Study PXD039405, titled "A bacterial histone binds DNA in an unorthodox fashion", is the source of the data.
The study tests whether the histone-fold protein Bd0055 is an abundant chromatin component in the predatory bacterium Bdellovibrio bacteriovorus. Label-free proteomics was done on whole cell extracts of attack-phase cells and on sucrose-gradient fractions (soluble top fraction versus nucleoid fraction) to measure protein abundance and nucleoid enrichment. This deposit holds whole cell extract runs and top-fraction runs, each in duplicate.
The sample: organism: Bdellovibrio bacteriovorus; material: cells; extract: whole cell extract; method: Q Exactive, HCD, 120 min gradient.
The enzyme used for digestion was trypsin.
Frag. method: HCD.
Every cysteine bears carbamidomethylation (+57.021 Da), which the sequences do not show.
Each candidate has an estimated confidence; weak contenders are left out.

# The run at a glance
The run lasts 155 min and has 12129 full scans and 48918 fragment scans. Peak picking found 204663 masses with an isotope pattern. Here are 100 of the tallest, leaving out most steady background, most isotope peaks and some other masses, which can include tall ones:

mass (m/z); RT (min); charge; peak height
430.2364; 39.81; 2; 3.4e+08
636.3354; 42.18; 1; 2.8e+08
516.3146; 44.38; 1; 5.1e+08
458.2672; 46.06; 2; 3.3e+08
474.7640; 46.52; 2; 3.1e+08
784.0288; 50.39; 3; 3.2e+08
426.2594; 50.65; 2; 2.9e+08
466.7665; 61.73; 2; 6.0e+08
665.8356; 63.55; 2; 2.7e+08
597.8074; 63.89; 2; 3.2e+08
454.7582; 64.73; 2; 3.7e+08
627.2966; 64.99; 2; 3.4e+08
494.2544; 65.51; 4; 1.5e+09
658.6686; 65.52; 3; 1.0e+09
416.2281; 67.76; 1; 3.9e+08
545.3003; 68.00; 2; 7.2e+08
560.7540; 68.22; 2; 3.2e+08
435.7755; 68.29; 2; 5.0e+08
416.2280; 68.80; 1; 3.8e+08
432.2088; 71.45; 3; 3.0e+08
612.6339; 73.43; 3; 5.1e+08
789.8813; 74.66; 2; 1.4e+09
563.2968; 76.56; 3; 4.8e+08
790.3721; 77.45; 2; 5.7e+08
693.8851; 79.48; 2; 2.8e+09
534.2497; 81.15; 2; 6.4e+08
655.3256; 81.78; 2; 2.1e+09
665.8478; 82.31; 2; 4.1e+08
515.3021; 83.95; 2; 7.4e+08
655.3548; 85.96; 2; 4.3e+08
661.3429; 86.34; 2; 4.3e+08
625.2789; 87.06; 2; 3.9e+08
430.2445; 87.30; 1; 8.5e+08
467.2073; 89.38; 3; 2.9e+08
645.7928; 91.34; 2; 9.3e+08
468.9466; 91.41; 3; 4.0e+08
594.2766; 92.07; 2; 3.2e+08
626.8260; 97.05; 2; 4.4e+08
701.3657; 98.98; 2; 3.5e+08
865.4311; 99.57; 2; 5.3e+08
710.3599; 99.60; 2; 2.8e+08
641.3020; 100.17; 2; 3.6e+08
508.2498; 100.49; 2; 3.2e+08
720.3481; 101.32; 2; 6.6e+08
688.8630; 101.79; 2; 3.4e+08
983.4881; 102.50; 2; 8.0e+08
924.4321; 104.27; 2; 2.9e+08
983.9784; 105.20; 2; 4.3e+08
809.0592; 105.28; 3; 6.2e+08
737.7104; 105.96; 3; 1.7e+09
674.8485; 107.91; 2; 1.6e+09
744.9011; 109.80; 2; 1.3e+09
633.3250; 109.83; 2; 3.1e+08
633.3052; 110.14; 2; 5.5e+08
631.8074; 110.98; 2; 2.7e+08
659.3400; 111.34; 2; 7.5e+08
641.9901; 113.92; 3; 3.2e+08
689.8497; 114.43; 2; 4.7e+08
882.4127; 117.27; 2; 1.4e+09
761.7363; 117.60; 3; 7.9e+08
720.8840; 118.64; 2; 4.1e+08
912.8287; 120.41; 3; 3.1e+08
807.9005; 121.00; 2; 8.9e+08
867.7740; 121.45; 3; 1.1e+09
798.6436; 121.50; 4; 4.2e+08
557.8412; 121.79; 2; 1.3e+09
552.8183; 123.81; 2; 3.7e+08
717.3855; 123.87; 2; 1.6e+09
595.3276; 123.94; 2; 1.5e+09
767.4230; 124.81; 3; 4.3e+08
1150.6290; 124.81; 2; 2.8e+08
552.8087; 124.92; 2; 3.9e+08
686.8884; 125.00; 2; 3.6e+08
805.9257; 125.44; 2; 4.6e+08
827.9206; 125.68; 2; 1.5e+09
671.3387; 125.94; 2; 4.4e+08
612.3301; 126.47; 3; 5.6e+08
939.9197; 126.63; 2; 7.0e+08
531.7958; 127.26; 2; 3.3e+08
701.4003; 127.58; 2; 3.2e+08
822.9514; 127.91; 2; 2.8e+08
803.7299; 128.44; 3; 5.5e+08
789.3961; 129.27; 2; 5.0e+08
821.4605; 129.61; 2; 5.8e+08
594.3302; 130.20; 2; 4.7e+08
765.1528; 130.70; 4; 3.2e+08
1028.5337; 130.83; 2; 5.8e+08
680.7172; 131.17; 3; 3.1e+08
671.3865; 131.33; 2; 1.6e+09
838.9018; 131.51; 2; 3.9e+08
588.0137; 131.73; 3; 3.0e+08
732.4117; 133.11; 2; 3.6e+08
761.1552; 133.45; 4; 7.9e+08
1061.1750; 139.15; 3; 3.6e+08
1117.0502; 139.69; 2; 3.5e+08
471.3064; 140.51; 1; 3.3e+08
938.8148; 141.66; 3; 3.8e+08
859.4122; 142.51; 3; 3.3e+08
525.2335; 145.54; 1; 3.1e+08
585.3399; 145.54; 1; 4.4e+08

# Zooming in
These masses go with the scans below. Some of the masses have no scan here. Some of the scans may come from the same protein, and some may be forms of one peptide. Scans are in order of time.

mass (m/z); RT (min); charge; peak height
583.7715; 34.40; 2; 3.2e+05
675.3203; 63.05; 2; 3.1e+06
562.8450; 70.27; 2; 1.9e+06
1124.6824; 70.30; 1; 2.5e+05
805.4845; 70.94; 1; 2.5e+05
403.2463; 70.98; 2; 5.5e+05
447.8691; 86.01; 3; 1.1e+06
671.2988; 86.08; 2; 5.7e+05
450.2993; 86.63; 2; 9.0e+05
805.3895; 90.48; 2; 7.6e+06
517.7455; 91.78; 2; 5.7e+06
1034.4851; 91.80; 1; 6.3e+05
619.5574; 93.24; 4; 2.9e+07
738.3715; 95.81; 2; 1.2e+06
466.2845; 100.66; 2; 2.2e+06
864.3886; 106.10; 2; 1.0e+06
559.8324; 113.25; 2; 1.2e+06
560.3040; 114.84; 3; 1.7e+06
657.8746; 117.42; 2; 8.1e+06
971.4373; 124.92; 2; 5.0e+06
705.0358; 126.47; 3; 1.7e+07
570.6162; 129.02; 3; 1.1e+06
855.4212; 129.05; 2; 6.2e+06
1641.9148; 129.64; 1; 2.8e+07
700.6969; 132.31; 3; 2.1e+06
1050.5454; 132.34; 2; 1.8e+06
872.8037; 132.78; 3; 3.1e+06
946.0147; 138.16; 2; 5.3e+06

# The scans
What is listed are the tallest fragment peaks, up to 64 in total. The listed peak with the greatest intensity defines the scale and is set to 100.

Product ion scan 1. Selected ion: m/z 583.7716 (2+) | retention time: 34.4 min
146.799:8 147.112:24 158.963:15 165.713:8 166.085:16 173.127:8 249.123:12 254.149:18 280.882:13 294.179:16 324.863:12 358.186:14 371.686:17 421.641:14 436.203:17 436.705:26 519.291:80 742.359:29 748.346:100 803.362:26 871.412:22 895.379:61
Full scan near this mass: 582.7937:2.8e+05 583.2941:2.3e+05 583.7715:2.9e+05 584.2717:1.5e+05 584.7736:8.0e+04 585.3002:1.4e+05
Shortlist: {"ATVM(ox)SEADAQK": 0.90}
Identified fragments:
- y1, 147.112
- b3-H2O, 254.149
- y7, 748.346
- y8, 895.379

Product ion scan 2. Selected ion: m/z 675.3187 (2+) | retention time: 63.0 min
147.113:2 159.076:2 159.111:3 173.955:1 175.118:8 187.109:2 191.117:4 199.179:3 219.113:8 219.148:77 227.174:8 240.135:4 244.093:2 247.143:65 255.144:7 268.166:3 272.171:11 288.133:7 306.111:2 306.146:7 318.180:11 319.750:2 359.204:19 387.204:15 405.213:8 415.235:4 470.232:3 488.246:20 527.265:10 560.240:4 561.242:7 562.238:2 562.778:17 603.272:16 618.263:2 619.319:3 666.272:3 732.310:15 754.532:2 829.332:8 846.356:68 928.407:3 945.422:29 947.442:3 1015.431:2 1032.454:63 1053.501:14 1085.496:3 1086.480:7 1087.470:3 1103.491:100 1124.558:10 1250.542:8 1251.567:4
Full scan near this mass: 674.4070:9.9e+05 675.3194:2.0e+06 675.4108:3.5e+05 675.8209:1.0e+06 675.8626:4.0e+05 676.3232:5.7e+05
Shortlist: {"VFASVNEDESPR": 0.99}
Identified fragments:
- internal AS, 159.076
- internal SV-CO, 159.111
- y1, 175.118
- internal SV, 187.109
- internal FA-CO, 191.117
- internal FA, 219.113
- a2, 219.148
- internal NE, 244.093
- b2, 247.143
- y2-NH3, 255.144
- y2, 272.171
- internal FAS-H2O, 288.133
- internal FAS, 306.146
- b3, 318.180
- y3, 359.204
- b4-H2O, 387.204
- b4, 405.213
- y4-H2O, 470.232
- y4, 488.246
- y5, 603.272
- y6, 732.310
- y7-NH3, 829.332
- y7, 846.356
- y8-NH3, 928.407
- y8, 945.422
- y9-NH3, 1015.431
- y9, 1032.454
- y10, 1103.491

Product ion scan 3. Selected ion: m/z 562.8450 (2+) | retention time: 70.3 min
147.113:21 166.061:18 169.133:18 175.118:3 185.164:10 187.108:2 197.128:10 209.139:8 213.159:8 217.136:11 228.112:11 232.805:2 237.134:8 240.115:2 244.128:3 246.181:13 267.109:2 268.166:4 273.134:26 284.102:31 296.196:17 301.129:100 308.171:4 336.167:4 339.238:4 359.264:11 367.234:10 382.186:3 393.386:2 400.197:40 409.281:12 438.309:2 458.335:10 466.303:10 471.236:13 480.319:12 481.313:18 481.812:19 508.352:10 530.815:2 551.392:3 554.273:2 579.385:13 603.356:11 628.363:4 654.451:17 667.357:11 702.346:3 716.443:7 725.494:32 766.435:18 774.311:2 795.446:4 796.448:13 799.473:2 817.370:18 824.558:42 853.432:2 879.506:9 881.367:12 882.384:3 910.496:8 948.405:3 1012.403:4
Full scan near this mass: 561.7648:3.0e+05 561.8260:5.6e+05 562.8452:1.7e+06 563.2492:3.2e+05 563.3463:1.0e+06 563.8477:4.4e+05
Shortlist: {"YHVAPVVLVK": 0.99}
Identified fragments:
- y1, 147.113
- internal PV-CO, 169.133
- internal VL-CO, 185.164
- internal PV, 197.128
- internal HV-CO, 209.139
- internal VL, 213.159
- internal HV, 237.134
- y2, 246.181
- internal VAP, 268.166
- a2, 273.134
- internal PVV, 296.196
- b2, 301.129
- internal HVA, 308.171
- y3, 359.264
- internal VAPV, 367.234
- b3-H2O, 382.186
- b3, 400.197
- internal PVVL, 409.281
- y4, 458.335
- b4, 471.236
- y9²⁺, 481.313
- y9²⁺+i, 481.812
- internal PVVLV, 508.352
- y6, 654.451
- b6, 667.357
- y7, 725.494
- y8, 824.558
- b8, 879.506

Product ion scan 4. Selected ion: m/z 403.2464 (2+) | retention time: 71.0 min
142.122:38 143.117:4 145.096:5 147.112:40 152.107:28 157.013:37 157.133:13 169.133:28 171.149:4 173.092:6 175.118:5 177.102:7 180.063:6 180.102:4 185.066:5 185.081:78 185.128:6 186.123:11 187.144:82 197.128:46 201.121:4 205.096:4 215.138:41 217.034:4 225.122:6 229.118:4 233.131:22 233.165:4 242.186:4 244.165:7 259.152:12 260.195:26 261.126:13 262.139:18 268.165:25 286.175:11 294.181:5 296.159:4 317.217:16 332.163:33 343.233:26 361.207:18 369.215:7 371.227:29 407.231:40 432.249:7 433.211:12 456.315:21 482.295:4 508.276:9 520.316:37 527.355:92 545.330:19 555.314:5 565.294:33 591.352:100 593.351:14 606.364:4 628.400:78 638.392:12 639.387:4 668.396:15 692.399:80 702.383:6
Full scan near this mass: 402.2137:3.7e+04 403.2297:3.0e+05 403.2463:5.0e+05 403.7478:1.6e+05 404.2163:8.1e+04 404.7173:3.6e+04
Shortlist: {"LTALM(ox)LK": 0.99}
Identified fragments:
- y1, 147.112
- a2, 187.144
- b2-H2O, 197.128
- b2, 215.138
- y2-H2O, 242.186
- y2, 260.195
- b3-H2O, 268.165
- b3, 286.175
- internal ALM(ox), 332.163
- y3-CH4SO, 343.233
- y3, 407.231
- internal TALM(ox), 433.211
- y4-CH4SO, 456.315
- b5-CH4SO, 482.295
- y4, 520.316
- y5-CH4SO, 527.355
- y5, 591.352
- y6-CH4SO, 628.400
- y6, 692.399

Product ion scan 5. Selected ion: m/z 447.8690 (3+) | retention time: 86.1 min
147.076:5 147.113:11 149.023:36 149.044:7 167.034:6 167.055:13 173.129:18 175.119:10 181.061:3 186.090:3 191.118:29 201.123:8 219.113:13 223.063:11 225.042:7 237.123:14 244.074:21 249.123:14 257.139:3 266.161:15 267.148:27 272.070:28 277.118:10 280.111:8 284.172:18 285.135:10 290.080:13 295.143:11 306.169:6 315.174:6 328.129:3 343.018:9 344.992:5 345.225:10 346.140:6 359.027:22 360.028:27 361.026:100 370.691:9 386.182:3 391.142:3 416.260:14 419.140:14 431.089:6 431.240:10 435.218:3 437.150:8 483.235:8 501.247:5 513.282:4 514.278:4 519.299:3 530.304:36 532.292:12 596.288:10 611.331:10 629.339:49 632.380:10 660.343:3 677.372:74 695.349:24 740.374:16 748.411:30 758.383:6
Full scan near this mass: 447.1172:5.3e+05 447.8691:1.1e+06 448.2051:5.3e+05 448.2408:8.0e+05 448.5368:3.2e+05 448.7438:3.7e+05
Shortlist: {"ECFFEPTFHK": 0.99}
Identified fragments:
- y1, 147.113
- y2-H2O, 266.161
- y2-NH3, 267.148
- b2-H2O, 272.070
- y2, 284.172
- b2, 290.080
- y5-H2O²⁺, 306.169
- y5²⁺, 315.174
- y6-H2O²⁺, 370.691
- internal TFH, 386.182
- b3-H2O, 419.140
- y3, 431.240
- b3, 437.150
- internal PTFH, 483.235
- y4-H2O, 514.278
- y4, 532.292
- y5-H2O, 611.331
- y5, 629.339
- y6-H2O, 740.374
- y6, 758.383

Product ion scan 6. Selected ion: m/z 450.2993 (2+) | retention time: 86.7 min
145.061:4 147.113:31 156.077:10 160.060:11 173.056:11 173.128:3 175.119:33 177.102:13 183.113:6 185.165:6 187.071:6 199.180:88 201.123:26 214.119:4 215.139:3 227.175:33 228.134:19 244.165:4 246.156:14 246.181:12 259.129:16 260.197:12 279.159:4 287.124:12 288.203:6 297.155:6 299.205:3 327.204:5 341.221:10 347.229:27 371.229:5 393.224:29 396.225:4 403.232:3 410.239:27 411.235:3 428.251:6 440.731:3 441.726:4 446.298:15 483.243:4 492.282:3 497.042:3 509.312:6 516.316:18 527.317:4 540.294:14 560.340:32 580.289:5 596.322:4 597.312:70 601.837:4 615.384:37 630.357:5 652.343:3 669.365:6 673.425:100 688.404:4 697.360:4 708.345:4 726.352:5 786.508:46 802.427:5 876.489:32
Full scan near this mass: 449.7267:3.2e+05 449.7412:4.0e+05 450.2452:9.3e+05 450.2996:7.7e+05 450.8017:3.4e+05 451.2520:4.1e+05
Shortlist: {"ILLNVTVK": 0.99}
Identified fragments:
- y1, 147.113
- internal VT-CO, 173.128
- internal VT-H2O, 183.113
- a2, 199.180
- internal VT, 201.123
- internal NV, 214.119
- y4-NH3²⁺, 215.139
- b2, 227.175
- internal LN, 228.134
- y2, 246.181
- internal LNV, 327.204
- internal LLN, 341.221
- y3, 347.229
- internal LNVT, 428.251
- y4, 446.298
- y5, 560.340
- y6, 673.425
- y7, 786.508

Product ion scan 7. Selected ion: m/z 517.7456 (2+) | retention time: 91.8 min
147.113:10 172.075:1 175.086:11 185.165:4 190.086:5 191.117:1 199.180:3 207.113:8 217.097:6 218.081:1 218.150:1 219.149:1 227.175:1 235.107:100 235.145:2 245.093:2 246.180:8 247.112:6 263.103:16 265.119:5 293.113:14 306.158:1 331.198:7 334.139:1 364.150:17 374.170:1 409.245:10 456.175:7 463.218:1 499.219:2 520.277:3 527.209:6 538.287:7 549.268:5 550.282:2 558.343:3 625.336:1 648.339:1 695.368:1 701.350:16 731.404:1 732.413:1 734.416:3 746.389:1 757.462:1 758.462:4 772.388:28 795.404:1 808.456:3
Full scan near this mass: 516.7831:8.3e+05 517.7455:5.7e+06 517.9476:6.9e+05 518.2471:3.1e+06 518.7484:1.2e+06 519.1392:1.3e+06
Shortlist: {"DFAYEYVK": 0.99}
Identified fragments:
- y1, 147.113
- a2, 235.107
- b2-H2O, 245.093
- y2, 246.180
- b2, 263.103
- internal YE-CO, 265.119
- internal YE, 293.113
- b3, 334.139
- internal AYE, 364.150
- y3, 409.245
- internal YEY, 456.175
- y4-H2O, 520.277
- internal AYEY, 527.209
- y4, 538.287
- y5, 701.350
- y6, 772.388

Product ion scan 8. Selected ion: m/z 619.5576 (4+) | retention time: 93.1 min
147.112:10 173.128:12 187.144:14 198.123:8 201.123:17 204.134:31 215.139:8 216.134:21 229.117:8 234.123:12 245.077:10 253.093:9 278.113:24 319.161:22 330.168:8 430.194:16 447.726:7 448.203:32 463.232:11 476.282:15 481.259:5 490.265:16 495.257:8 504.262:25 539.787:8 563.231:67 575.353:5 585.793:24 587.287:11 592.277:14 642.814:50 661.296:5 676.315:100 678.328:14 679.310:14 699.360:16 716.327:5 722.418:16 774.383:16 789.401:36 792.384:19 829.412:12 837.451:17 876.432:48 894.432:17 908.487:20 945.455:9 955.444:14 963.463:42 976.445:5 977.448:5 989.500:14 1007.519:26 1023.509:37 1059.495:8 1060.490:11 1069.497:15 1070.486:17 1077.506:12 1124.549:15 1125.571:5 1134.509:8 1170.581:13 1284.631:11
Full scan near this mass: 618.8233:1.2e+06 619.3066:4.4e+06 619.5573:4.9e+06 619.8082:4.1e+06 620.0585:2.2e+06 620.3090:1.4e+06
Shortlist: not identified

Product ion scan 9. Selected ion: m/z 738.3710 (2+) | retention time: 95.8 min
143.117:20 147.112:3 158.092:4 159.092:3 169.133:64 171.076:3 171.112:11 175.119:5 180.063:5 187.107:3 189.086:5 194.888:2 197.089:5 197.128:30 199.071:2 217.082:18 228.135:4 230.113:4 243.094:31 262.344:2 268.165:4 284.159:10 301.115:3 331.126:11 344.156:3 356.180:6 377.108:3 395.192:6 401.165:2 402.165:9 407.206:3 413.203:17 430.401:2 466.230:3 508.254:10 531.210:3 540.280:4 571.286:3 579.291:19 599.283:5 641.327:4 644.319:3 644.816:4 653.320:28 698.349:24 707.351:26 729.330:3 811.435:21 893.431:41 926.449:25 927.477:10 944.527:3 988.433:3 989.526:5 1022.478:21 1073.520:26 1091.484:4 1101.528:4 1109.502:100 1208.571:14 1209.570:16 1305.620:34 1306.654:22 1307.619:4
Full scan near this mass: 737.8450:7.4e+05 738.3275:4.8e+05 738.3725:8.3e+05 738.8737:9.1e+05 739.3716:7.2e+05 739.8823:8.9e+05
Shortlist: {"AVPVSEWQATMTR": 0.99}
Identified fragments:
- a2, 143.117
- y1-NH3, 158.092
- W immonium, 159.092
- internal VP-CO, 169.133
- b2, 171.112
- y1, 175.119
- internal VS, 187.107
- internal VP, 197.128
- b3, 268.165
- internal PVS, 284.159
- y3, 407.206
- internal PVSE, 413.203
- y4, 508.254
- y5, 579.291
- internal PVSEW, 599.283
- y11²⁺, 653.320
- y6, 707.351
- y7, 893.431
- y8, 1022.478
- y9-H2O, 1091.484
- y9, 1109.502
- y10, 1208.571
- y10+i, 1209.570
- y11, 1305.620
Further peaks fit a co-eluting peptide: TDNAFDLGTTTYR/2 at m/z 737.85, with b2 217.082, b3 331.126, b4 402.165, y4 540.280, y5 641.327, y6 698.349, y7 811.435, y9 1073.520

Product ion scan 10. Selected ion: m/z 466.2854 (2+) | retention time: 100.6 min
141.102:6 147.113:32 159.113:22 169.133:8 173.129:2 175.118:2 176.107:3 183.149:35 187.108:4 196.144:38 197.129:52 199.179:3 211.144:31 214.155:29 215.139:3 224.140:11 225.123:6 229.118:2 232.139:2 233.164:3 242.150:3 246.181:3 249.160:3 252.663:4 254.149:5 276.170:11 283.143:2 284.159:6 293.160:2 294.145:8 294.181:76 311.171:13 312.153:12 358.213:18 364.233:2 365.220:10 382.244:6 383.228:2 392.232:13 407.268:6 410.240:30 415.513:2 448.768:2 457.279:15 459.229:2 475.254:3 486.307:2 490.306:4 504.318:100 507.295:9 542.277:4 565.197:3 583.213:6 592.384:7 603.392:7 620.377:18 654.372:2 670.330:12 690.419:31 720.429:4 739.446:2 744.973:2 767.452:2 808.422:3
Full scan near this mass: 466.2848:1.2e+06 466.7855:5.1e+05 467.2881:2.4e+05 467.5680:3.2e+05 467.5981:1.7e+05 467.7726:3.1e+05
Shortlist: {"QISVPIFK": 0.99}
Identified fragments:
- y1, 147.113
- internal SV-CO, 159.113
- internal VP-CO, 169.133
- internal PI-CO, 183.149
- internal SV, 187.108
- internal VP, 197.129
- internal PI, 211.144
- a2, 214.155
- b2-H2O, 224.140
- b2-NH3, 225.123
- b2, 242.150
- y4²⁺, 252.663
- y2-H2O, 276.170
- internal SVP, 284.159
- y2, 294.181
- b3-H2O, 311.171
- b3-NH3, 312.153
- internal PIF, 358.213
- y3, 407.268
- b4-H2O, 410.240
- precursor-H2O²⁺, 457.279
- y4-H2O, 486.307
- y4, 504.318
- b5-H2O, 507.295
- y5, 603.392
- b6-H2O, 620.377
- y6, 690.419
- b7-H2O, 767.452

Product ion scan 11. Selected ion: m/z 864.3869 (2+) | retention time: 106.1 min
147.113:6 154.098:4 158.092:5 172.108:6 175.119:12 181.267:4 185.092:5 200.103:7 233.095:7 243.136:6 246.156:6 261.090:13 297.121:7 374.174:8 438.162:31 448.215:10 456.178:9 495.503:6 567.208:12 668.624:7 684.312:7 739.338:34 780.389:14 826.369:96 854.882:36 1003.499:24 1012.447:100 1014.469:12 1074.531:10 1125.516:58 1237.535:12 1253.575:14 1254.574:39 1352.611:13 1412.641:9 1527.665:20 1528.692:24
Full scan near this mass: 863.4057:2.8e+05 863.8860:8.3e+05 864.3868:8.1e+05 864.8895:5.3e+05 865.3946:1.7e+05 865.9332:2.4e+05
Shortlist: {"QADGTELWSGSFSGER selected as M+1": 0.99}
Identified fragments:
- y1-NH3, 158.092
- a2, 172.108
- y1, 175.119
- b2, 200.103
- internal EL, 243.136
- b3-H2O, 297.121
- y4, 448.215
- y7, 739.338
- y8, 826.369
- precursor-H2O²⁺, 854.882
- y9, 1012.447
- y11, 1254.574
- y13, 1412.641
- y14, 1527.665

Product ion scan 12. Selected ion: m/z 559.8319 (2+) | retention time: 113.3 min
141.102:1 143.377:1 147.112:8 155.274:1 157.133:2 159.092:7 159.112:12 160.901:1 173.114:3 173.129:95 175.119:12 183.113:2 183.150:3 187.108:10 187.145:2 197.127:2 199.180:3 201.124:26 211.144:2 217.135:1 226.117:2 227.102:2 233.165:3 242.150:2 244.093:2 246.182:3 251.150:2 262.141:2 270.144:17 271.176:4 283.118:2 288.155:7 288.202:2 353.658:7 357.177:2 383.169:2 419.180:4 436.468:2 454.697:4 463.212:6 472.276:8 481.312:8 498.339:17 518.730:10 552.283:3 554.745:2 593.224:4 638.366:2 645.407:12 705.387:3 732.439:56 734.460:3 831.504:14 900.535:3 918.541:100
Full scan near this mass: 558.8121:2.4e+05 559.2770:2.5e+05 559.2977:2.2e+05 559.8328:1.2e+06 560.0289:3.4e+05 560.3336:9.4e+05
Shortlist: {"TVSVSFPIIR": 0.99}
Identified fragments:
- internal VS-CO, 159.112
- a2, 173.129
- y1, 175.119
- b2-H2O, 183.113
- internal PI-CO, 183.150
- internal VS, 187.108
- b2, 201.124
- internal PI, 211.144
- b3-H2O, 270.144
- y2-NH3, 271.176
- b3, 288.155
- y2, 288.202
- y4-NH3, 481.312
- y4, 498.339
- y5, 645.407
- y6, 732.439
- y7, 831.504
- y8-H2O, 900.535
- y8, 918.541

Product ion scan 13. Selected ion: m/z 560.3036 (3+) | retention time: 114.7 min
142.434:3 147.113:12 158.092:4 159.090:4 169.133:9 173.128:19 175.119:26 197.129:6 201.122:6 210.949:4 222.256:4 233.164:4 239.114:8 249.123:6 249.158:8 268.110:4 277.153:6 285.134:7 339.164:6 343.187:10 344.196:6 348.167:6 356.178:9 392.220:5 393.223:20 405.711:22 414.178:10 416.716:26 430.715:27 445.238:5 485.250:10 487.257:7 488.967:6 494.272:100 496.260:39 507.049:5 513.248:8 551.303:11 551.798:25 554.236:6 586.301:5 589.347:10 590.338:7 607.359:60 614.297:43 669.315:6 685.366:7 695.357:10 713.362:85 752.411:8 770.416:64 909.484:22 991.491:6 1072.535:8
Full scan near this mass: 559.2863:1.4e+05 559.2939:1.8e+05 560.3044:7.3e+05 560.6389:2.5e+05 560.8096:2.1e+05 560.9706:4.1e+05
Shortlist: {"TVFHEVPVYLTFAR": 0.99}
Identified fragments:
- y1-NH3, 158.092
- internal VP-CO, 169.133
- a2, 173.128
- y1, 175.119
- internal VP, 197.129
- b2, 201.122
- internal TF, 249.123
- internal YL-CO, 249.158
- internal YL, 277.153
- internal FH, 285.134
- y3, 393.223
- b7²⁺, 405.711
- internal FHE, 414.178
- b4, 485.250
- y4, 494.272
- internal VFHE, 513.248
- a5, 586.301
- y5-H2O, 589.347
- y5-NH3, 590.338
- y5, 607.359
- b5, 614.297
- a6, 685.366
- b6-H2O, 695.357
- b6, 713.362
- y6-H2O, 752.411
- y6, 770.416
- b8, 909.484
- b9, 1072.535

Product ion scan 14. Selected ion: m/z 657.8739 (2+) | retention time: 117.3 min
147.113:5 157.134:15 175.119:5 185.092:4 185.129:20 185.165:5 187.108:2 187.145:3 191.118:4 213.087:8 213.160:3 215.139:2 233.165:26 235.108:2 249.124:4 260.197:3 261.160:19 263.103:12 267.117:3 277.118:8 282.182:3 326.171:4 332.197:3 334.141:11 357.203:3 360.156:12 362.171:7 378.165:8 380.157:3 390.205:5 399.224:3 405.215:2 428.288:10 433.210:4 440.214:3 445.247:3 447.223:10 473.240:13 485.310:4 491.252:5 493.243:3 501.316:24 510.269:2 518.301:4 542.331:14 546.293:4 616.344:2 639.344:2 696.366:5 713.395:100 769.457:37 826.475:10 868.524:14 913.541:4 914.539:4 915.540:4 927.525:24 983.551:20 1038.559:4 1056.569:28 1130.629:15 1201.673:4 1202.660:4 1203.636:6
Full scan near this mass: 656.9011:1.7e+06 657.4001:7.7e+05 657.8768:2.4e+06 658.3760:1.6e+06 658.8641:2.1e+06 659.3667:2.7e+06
Shortlist: {"LAFDVINGGPALK": 0.99}
Identified fragments:
- y1, 147.113
- a2, 157.134
- b2, 185.129
- y2, 260.197
- internal PAL, 282.182
- b3, 332.197
- internal AFD, 334.141
- internal FDV, 362.171
- y4, 428.288
- internal AFDV, 433.210
- b4, 447.223
- y5, 485.310
- a5, 518.301
- y6, 542.331
- b5, 546.293
- y7-NH3, 639.344
- y8, 769.457
- y9, 868.524
- y10, 983.551
- y11, 1130.629
- y12, 1201.673
Further peaks fit a co-eluting peptide: IFETIPDINVR/2 at m/z 658.86, with y1 175.119, b2 261.160, b3 390.205, b4 491.252, y4 501.316, y5 616.344, y6 713.395, y7 826.475, y8 927.525, y9 1056.569, y10 1203.636

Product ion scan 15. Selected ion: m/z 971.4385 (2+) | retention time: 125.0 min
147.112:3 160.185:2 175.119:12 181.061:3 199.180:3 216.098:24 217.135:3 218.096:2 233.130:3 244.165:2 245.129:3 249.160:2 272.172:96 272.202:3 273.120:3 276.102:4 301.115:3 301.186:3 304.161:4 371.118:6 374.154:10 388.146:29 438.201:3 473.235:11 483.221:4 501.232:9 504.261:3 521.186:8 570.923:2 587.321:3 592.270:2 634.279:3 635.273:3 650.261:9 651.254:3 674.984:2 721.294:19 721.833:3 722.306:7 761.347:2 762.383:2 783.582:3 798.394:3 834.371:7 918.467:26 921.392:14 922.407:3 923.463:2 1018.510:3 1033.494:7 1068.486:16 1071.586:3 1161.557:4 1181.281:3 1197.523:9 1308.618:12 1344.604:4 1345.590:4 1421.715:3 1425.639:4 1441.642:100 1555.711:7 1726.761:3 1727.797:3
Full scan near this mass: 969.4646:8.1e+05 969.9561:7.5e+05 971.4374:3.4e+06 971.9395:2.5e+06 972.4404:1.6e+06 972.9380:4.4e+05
Shortlist: {"SQGDIPFEFSIAGCEER": 0.99}
Identified fragments:
- y1, 175.119
- b2, 216.098
- a3, 245.129
- b3, 273.120
- internal QGD, 301.115
- y2, 304.161
- b4-NH3, 371.118
- b4, 388.146
- a5, 473.235
- b5-H2O, 483.221
- b5, 501.232
- y5, 650.261
- y6, 721.294
- y7, 834.371
- y9, 1068.486
- y10, 1197.523
- y11, 1344.604
- y12, 1441.642
- y15, 1726.761

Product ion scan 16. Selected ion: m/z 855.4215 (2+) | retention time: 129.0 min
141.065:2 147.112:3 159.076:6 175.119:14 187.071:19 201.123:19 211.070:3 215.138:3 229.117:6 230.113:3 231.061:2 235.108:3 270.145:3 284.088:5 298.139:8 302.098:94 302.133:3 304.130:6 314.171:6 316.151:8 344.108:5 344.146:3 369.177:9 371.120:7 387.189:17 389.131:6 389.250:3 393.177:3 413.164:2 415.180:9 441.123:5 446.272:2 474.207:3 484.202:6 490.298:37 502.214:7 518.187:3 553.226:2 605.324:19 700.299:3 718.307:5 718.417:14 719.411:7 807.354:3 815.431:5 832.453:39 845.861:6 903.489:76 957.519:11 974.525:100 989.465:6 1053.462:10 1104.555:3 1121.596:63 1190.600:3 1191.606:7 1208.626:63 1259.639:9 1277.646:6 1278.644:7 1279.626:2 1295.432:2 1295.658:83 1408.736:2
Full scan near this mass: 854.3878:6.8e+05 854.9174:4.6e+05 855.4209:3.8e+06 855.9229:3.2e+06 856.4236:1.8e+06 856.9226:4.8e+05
Shortlist: {"ADDLSSFAANLDTTLR": 0.99}
Identified fragments:
- a2, 159.076
- y1, 175.119
- b2, 187.071
- internal LS, 201.123
- internal TL, 215.138
- internal DL, 229.117
- internal DD, 231.061
- internal SF, 235.108
- b3-H2O, 284.088
- internal DLS-H2O, 298.139
- b3, 302.098
- internal DLS, 316.151
- internal DDL, 344.146
- a4, 387.189
- y3, 389.250
- internal SSFA, 393.177
- b4, 415.180
- b5-H2O, 484.202
- y4, 490.298
- b5, 502.214
- y5, 605.324
- b7-H2O, 718.307
- b8, 807.354
- y7-NH3, 815.431
- y7, 832.453
- y8, 903.489
- y9, 974.525
- y10, 1121.596
- y11-NH3, 1191.606
- y11, 1208.626
- y12-H2O, 1277.646
- y12-H2O+i, 1278.644
- y12, 1295.658
- y13, 1408.736

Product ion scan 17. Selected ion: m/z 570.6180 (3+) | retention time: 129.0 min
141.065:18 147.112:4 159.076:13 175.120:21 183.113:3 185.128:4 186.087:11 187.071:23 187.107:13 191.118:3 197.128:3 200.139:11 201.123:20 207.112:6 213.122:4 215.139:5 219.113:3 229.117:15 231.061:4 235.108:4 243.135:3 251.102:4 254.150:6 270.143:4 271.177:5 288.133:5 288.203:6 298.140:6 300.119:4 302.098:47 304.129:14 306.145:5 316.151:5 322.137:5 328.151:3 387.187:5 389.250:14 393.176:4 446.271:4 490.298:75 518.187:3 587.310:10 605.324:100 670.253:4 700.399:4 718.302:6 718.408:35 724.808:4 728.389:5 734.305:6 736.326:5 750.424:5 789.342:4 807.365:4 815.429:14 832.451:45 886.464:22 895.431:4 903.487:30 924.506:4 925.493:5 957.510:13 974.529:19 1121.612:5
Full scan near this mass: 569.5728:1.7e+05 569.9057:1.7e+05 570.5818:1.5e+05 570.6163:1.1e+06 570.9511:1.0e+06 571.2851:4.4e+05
The same neutral mass as scan 16, in a different charge state and at about the same time. Shared peaks include that scan's b3, y1, y3, y4, y5, y7, y8 and y9.
Shortlist: {"ADDLSSFAANLDTTLR": 0.99}
Identified fragments:
- a2, 159.076
- y1, 175.120
- internal LS-H2O, 183.113
- internal AN, 186.087
- b2, 187.071
- internal FA-CO, 191.118
- internal TL-H2O, 197.128
- internal LS, 201.123
- internal SF-CO, 207.112
- internal TL, 215.139
- internal FA, 219.113
- internal DL, 229.117
- internal DD, 231.061
- internal SF, 235.108
- y2-NH3, 271.177
- internal SFA-H2O, 288.133
- y2, 288.203
- internal DLS-H2O, 298.140
- b3, 302.098
- internal SSF-H2O, 304.129
- internal SFA, 306.145
- internal DLS, 316.151
- internal SSF, 322.137
- y3, 389.250
- internal SSFA, 393.176
- y4, 490.298
- y5-H2O, 587.310
- y5, 605.324
- y6-H2O, 700.399
- b7-H2O, 718.302
- y6, 718.408
- b8-H2O, 789.342
- y7-NH3, 815.429
- y7, 832.451
- y8-NH3, 886.464
- y8, 903.487
- y9, 974.529

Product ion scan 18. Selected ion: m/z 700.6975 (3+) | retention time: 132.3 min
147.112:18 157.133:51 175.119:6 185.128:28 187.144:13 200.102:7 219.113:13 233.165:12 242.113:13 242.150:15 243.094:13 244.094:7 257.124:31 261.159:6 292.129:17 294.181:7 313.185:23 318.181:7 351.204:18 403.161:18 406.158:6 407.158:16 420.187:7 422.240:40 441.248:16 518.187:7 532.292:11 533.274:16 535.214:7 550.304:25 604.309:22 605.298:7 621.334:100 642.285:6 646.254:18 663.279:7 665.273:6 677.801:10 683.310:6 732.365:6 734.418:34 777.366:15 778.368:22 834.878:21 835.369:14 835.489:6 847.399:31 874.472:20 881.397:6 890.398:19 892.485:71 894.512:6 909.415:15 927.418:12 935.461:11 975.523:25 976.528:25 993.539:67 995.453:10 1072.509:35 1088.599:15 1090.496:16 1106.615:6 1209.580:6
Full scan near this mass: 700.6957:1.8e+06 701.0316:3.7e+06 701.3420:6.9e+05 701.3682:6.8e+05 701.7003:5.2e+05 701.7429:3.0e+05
Shortlist: {"AIQQYQDFLTGTLAQAGFK": 0.99}
Identified fragments:
- y1, 147.112
- a2, 157.133
- b2, 185.128
- internal AQ, 200.102
- internal FL-CO, 233.165
- internal IQ, 242.150
- internal QD, 244.094
- internal QQ, 257.124
- internal FL, 261.159
- internal QY, 292.129
- y2, 294.181
- b3, 313.185
- y3, 351.204
- internal YQD, 407.158
- internal QQY, 420.187
- y4, 422.240
- b4, 441.248
- y5-NH3, 533.274
- internal QYQD, 535.214
- y5, 550.304
- b5, 604.309
- y6, 621.334
- b6, 732.365
- y7, 734.418
- b7, 847.399
- y9-H2O, 874.472
- y9, 892.485
- y10-H2O, 975.523
- y10-NH3, 976.528
- y10, 993.539
- y11-H2O, 1088.599
- y11, 1106.615

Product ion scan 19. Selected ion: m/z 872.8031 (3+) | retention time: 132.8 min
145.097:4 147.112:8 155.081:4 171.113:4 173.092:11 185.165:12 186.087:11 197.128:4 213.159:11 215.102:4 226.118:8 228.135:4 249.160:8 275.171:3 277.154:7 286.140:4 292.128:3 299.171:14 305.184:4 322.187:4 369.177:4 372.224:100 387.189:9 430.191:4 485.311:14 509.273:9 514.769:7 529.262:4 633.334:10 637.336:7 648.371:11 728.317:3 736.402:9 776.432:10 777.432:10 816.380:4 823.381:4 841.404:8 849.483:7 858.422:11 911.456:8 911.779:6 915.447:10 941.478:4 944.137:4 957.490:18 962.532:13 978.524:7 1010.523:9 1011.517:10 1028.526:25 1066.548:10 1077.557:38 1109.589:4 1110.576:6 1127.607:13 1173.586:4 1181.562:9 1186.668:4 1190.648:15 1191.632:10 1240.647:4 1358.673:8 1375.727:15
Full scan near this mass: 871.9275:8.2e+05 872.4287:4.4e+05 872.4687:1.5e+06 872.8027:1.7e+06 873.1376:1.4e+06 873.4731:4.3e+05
Shortlist: {"IVDNSLSEVAVIGQIDSVQYLPGAK selected as M+1": 0.99}
Identified fragments:
- y1, 147.112
- internal PG, 155.081
- internal VA, 171.113
- a2, 185.165
- internal GQ, 186.087
- b2, 213.159
- internal VD, 215.102
- internal PGA, 226.118
- internal VQ, 228.135
- internal YL-CO, 249.160
- y3, 275.171
- internal YL, 277.154
- internal QY, 292.128
- internal IGQ, 299.171
- y4, 372.224
- internal SEVA, 387.189
- internal DNSL, 430.191
- y5, 485.311
- b5, 529.262
- y6, 648.371
- y7, 776.432
- y7+i, 777.432
- b8, 858.422
- b9, 957.490
- y9, 962.532
- y19-H2O²⁺, 978.524
- b10-H2O, 1010.523
- b10, 1028.526
- y10, 1077.557
- b11-H2O, 1109.589
- b11-NH3, 1110.576
- y11, 1190.648
- y13, 1375.727

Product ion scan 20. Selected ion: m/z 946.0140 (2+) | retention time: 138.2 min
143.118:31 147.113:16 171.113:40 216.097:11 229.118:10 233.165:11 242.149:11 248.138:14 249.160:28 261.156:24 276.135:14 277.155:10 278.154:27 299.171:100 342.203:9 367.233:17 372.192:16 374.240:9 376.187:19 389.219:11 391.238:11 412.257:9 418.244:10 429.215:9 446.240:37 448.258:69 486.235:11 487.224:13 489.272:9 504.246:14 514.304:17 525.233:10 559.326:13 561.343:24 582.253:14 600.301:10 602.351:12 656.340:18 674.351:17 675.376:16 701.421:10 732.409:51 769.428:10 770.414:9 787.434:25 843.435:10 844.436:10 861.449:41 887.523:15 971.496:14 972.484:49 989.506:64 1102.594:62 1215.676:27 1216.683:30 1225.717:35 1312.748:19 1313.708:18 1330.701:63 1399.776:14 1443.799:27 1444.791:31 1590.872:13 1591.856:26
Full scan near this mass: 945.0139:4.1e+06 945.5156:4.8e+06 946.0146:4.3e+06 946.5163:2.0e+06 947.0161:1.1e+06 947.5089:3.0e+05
Shortlist: {"YINTSSPLQSVVDLLGGK": 0.90}
Identified fragments:
- y1, 147.113
- a2, 249.160
- y3, 261.156
- b2, 277.155
- y4, 374.240
- y6, 602.351
- y7, 701.421
- y9, 887.523
- y12, 1225.717
- y13, 1312.748
- y14, 1399.776

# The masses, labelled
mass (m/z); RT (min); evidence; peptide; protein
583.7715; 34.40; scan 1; ATVM(ox)SEADAQK; Protein glutaminase domain-containing protein (Q6MJD7)
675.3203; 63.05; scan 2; VFASVNEDESPR; Protein glutaminase domain-containing protein (Q6MJD7)
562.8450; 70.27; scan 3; YHVAPVVLVK; Protein glutaminase domain-containing protein (Q6MJD7)
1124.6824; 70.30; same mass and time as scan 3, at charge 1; YHVAPVVLVK; Protein glutaminase domain-containing protein (Q6MJD7)
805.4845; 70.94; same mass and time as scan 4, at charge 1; LTALM(ox)LK; Putative membrane protein (Q6MRD6)
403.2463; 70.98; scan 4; LTALM(ox)LK; Putative membrane protein (Q6MRD6)
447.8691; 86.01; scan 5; ECFFEPTFHK; Putative membrane protein (Q6MRD6)
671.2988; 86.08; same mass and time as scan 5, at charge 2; ECFFEPTFHK; Putative membrane protein (Q6MRD6)
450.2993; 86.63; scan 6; ILLNVTVK; Lipoprotein (Q6MN03)
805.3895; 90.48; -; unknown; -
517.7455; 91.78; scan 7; DFAYEYVK; Putative membrane protein (Q6MRD6)
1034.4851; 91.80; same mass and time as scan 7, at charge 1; DFAYEYVK; Putative membrane protein (Q6MRD6)
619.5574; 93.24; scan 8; unknown; -
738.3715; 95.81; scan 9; AVPVSEWQATMTR; Protein glutaminase domain-containing protein (Q6MJD7)
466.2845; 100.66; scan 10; QISVPIFK; Lipoprotein (Q6MN03)
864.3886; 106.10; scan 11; QADGTELWSGSFSGER selected as M+1; Lipoprotein (Q6MN03)
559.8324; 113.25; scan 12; TVSVSFPIIR; Uncharacterized protein (Q6MHV2)
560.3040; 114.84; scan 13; TVFHEVPVYLTFAR; Uncharacterized protein (Q6MHV2)
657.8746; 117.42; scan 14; LAFDVINGGPALK; Putative membrane protein (Q6MRD6)
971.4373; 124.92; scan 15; SQGDIPFEFSIAGCEER; Protein glutaminase domain-containing protein (Q6MJD7)
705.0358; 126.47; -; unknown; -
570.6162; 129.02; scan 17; ADDLSSFAANLDTTLR; Protein glutaminase domain-containing protein (Q6MJD7)
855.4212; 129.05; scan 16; ADDLSSFAANLDTTLR; Protein glutaminase domain-containing protein (Q6MJD7)
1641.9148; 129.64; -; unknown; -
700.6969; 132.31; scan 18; AIQQYQDFLTGTLAQAGFK; Uncharacterized protein (Q6MHV2)
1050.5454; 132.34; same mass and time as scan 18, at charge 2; AIQQYQDFLTGTLAQAGFK; Uncharacterized protein (Q6MHV2)
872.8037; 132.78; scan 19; IVDNSLSEVAVIGQIDSVQYLPGAK selected as M+1; Lipoprotein (Q6MN03)
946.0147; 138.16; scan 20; YINTSSPLQSVVDLLGGK; Uncharacterized protein (Q6MHV2)

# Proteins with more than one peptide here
- Scans 1, 2, 3, 9, 15, 16 and 17: 6 peptides of Protein glutaminase domain-containing protein (Bd2842, Q6MJD7). These scans cover residues 30-45, 75-85, 92-108, 126-137, 154-163 and 181-193 of its 267 residues.
- Scans 4, 5, 7 and 14: 4 peptides of Putative membrane protein (Bd0152, Q6MRD6). These scans cover residues 284-293, 321-327, 341-348 and 351-363 of its 397 residues.
- Scans 6, 10, 11 and 19: 4 peptides of Lipoprotein (Bd1463, Q6MN03). These scans cover residues 60-67, 95-119, 142-149 and 153-168 of its 215 residues.
- Scans 12, 13, 18 and 20: 4 peptides of Uncharacterized protein (Bd3433, Q6MHV2). These scans cover residues 39-57, 94-103, 147-164 and 194-207 of its 242 residues.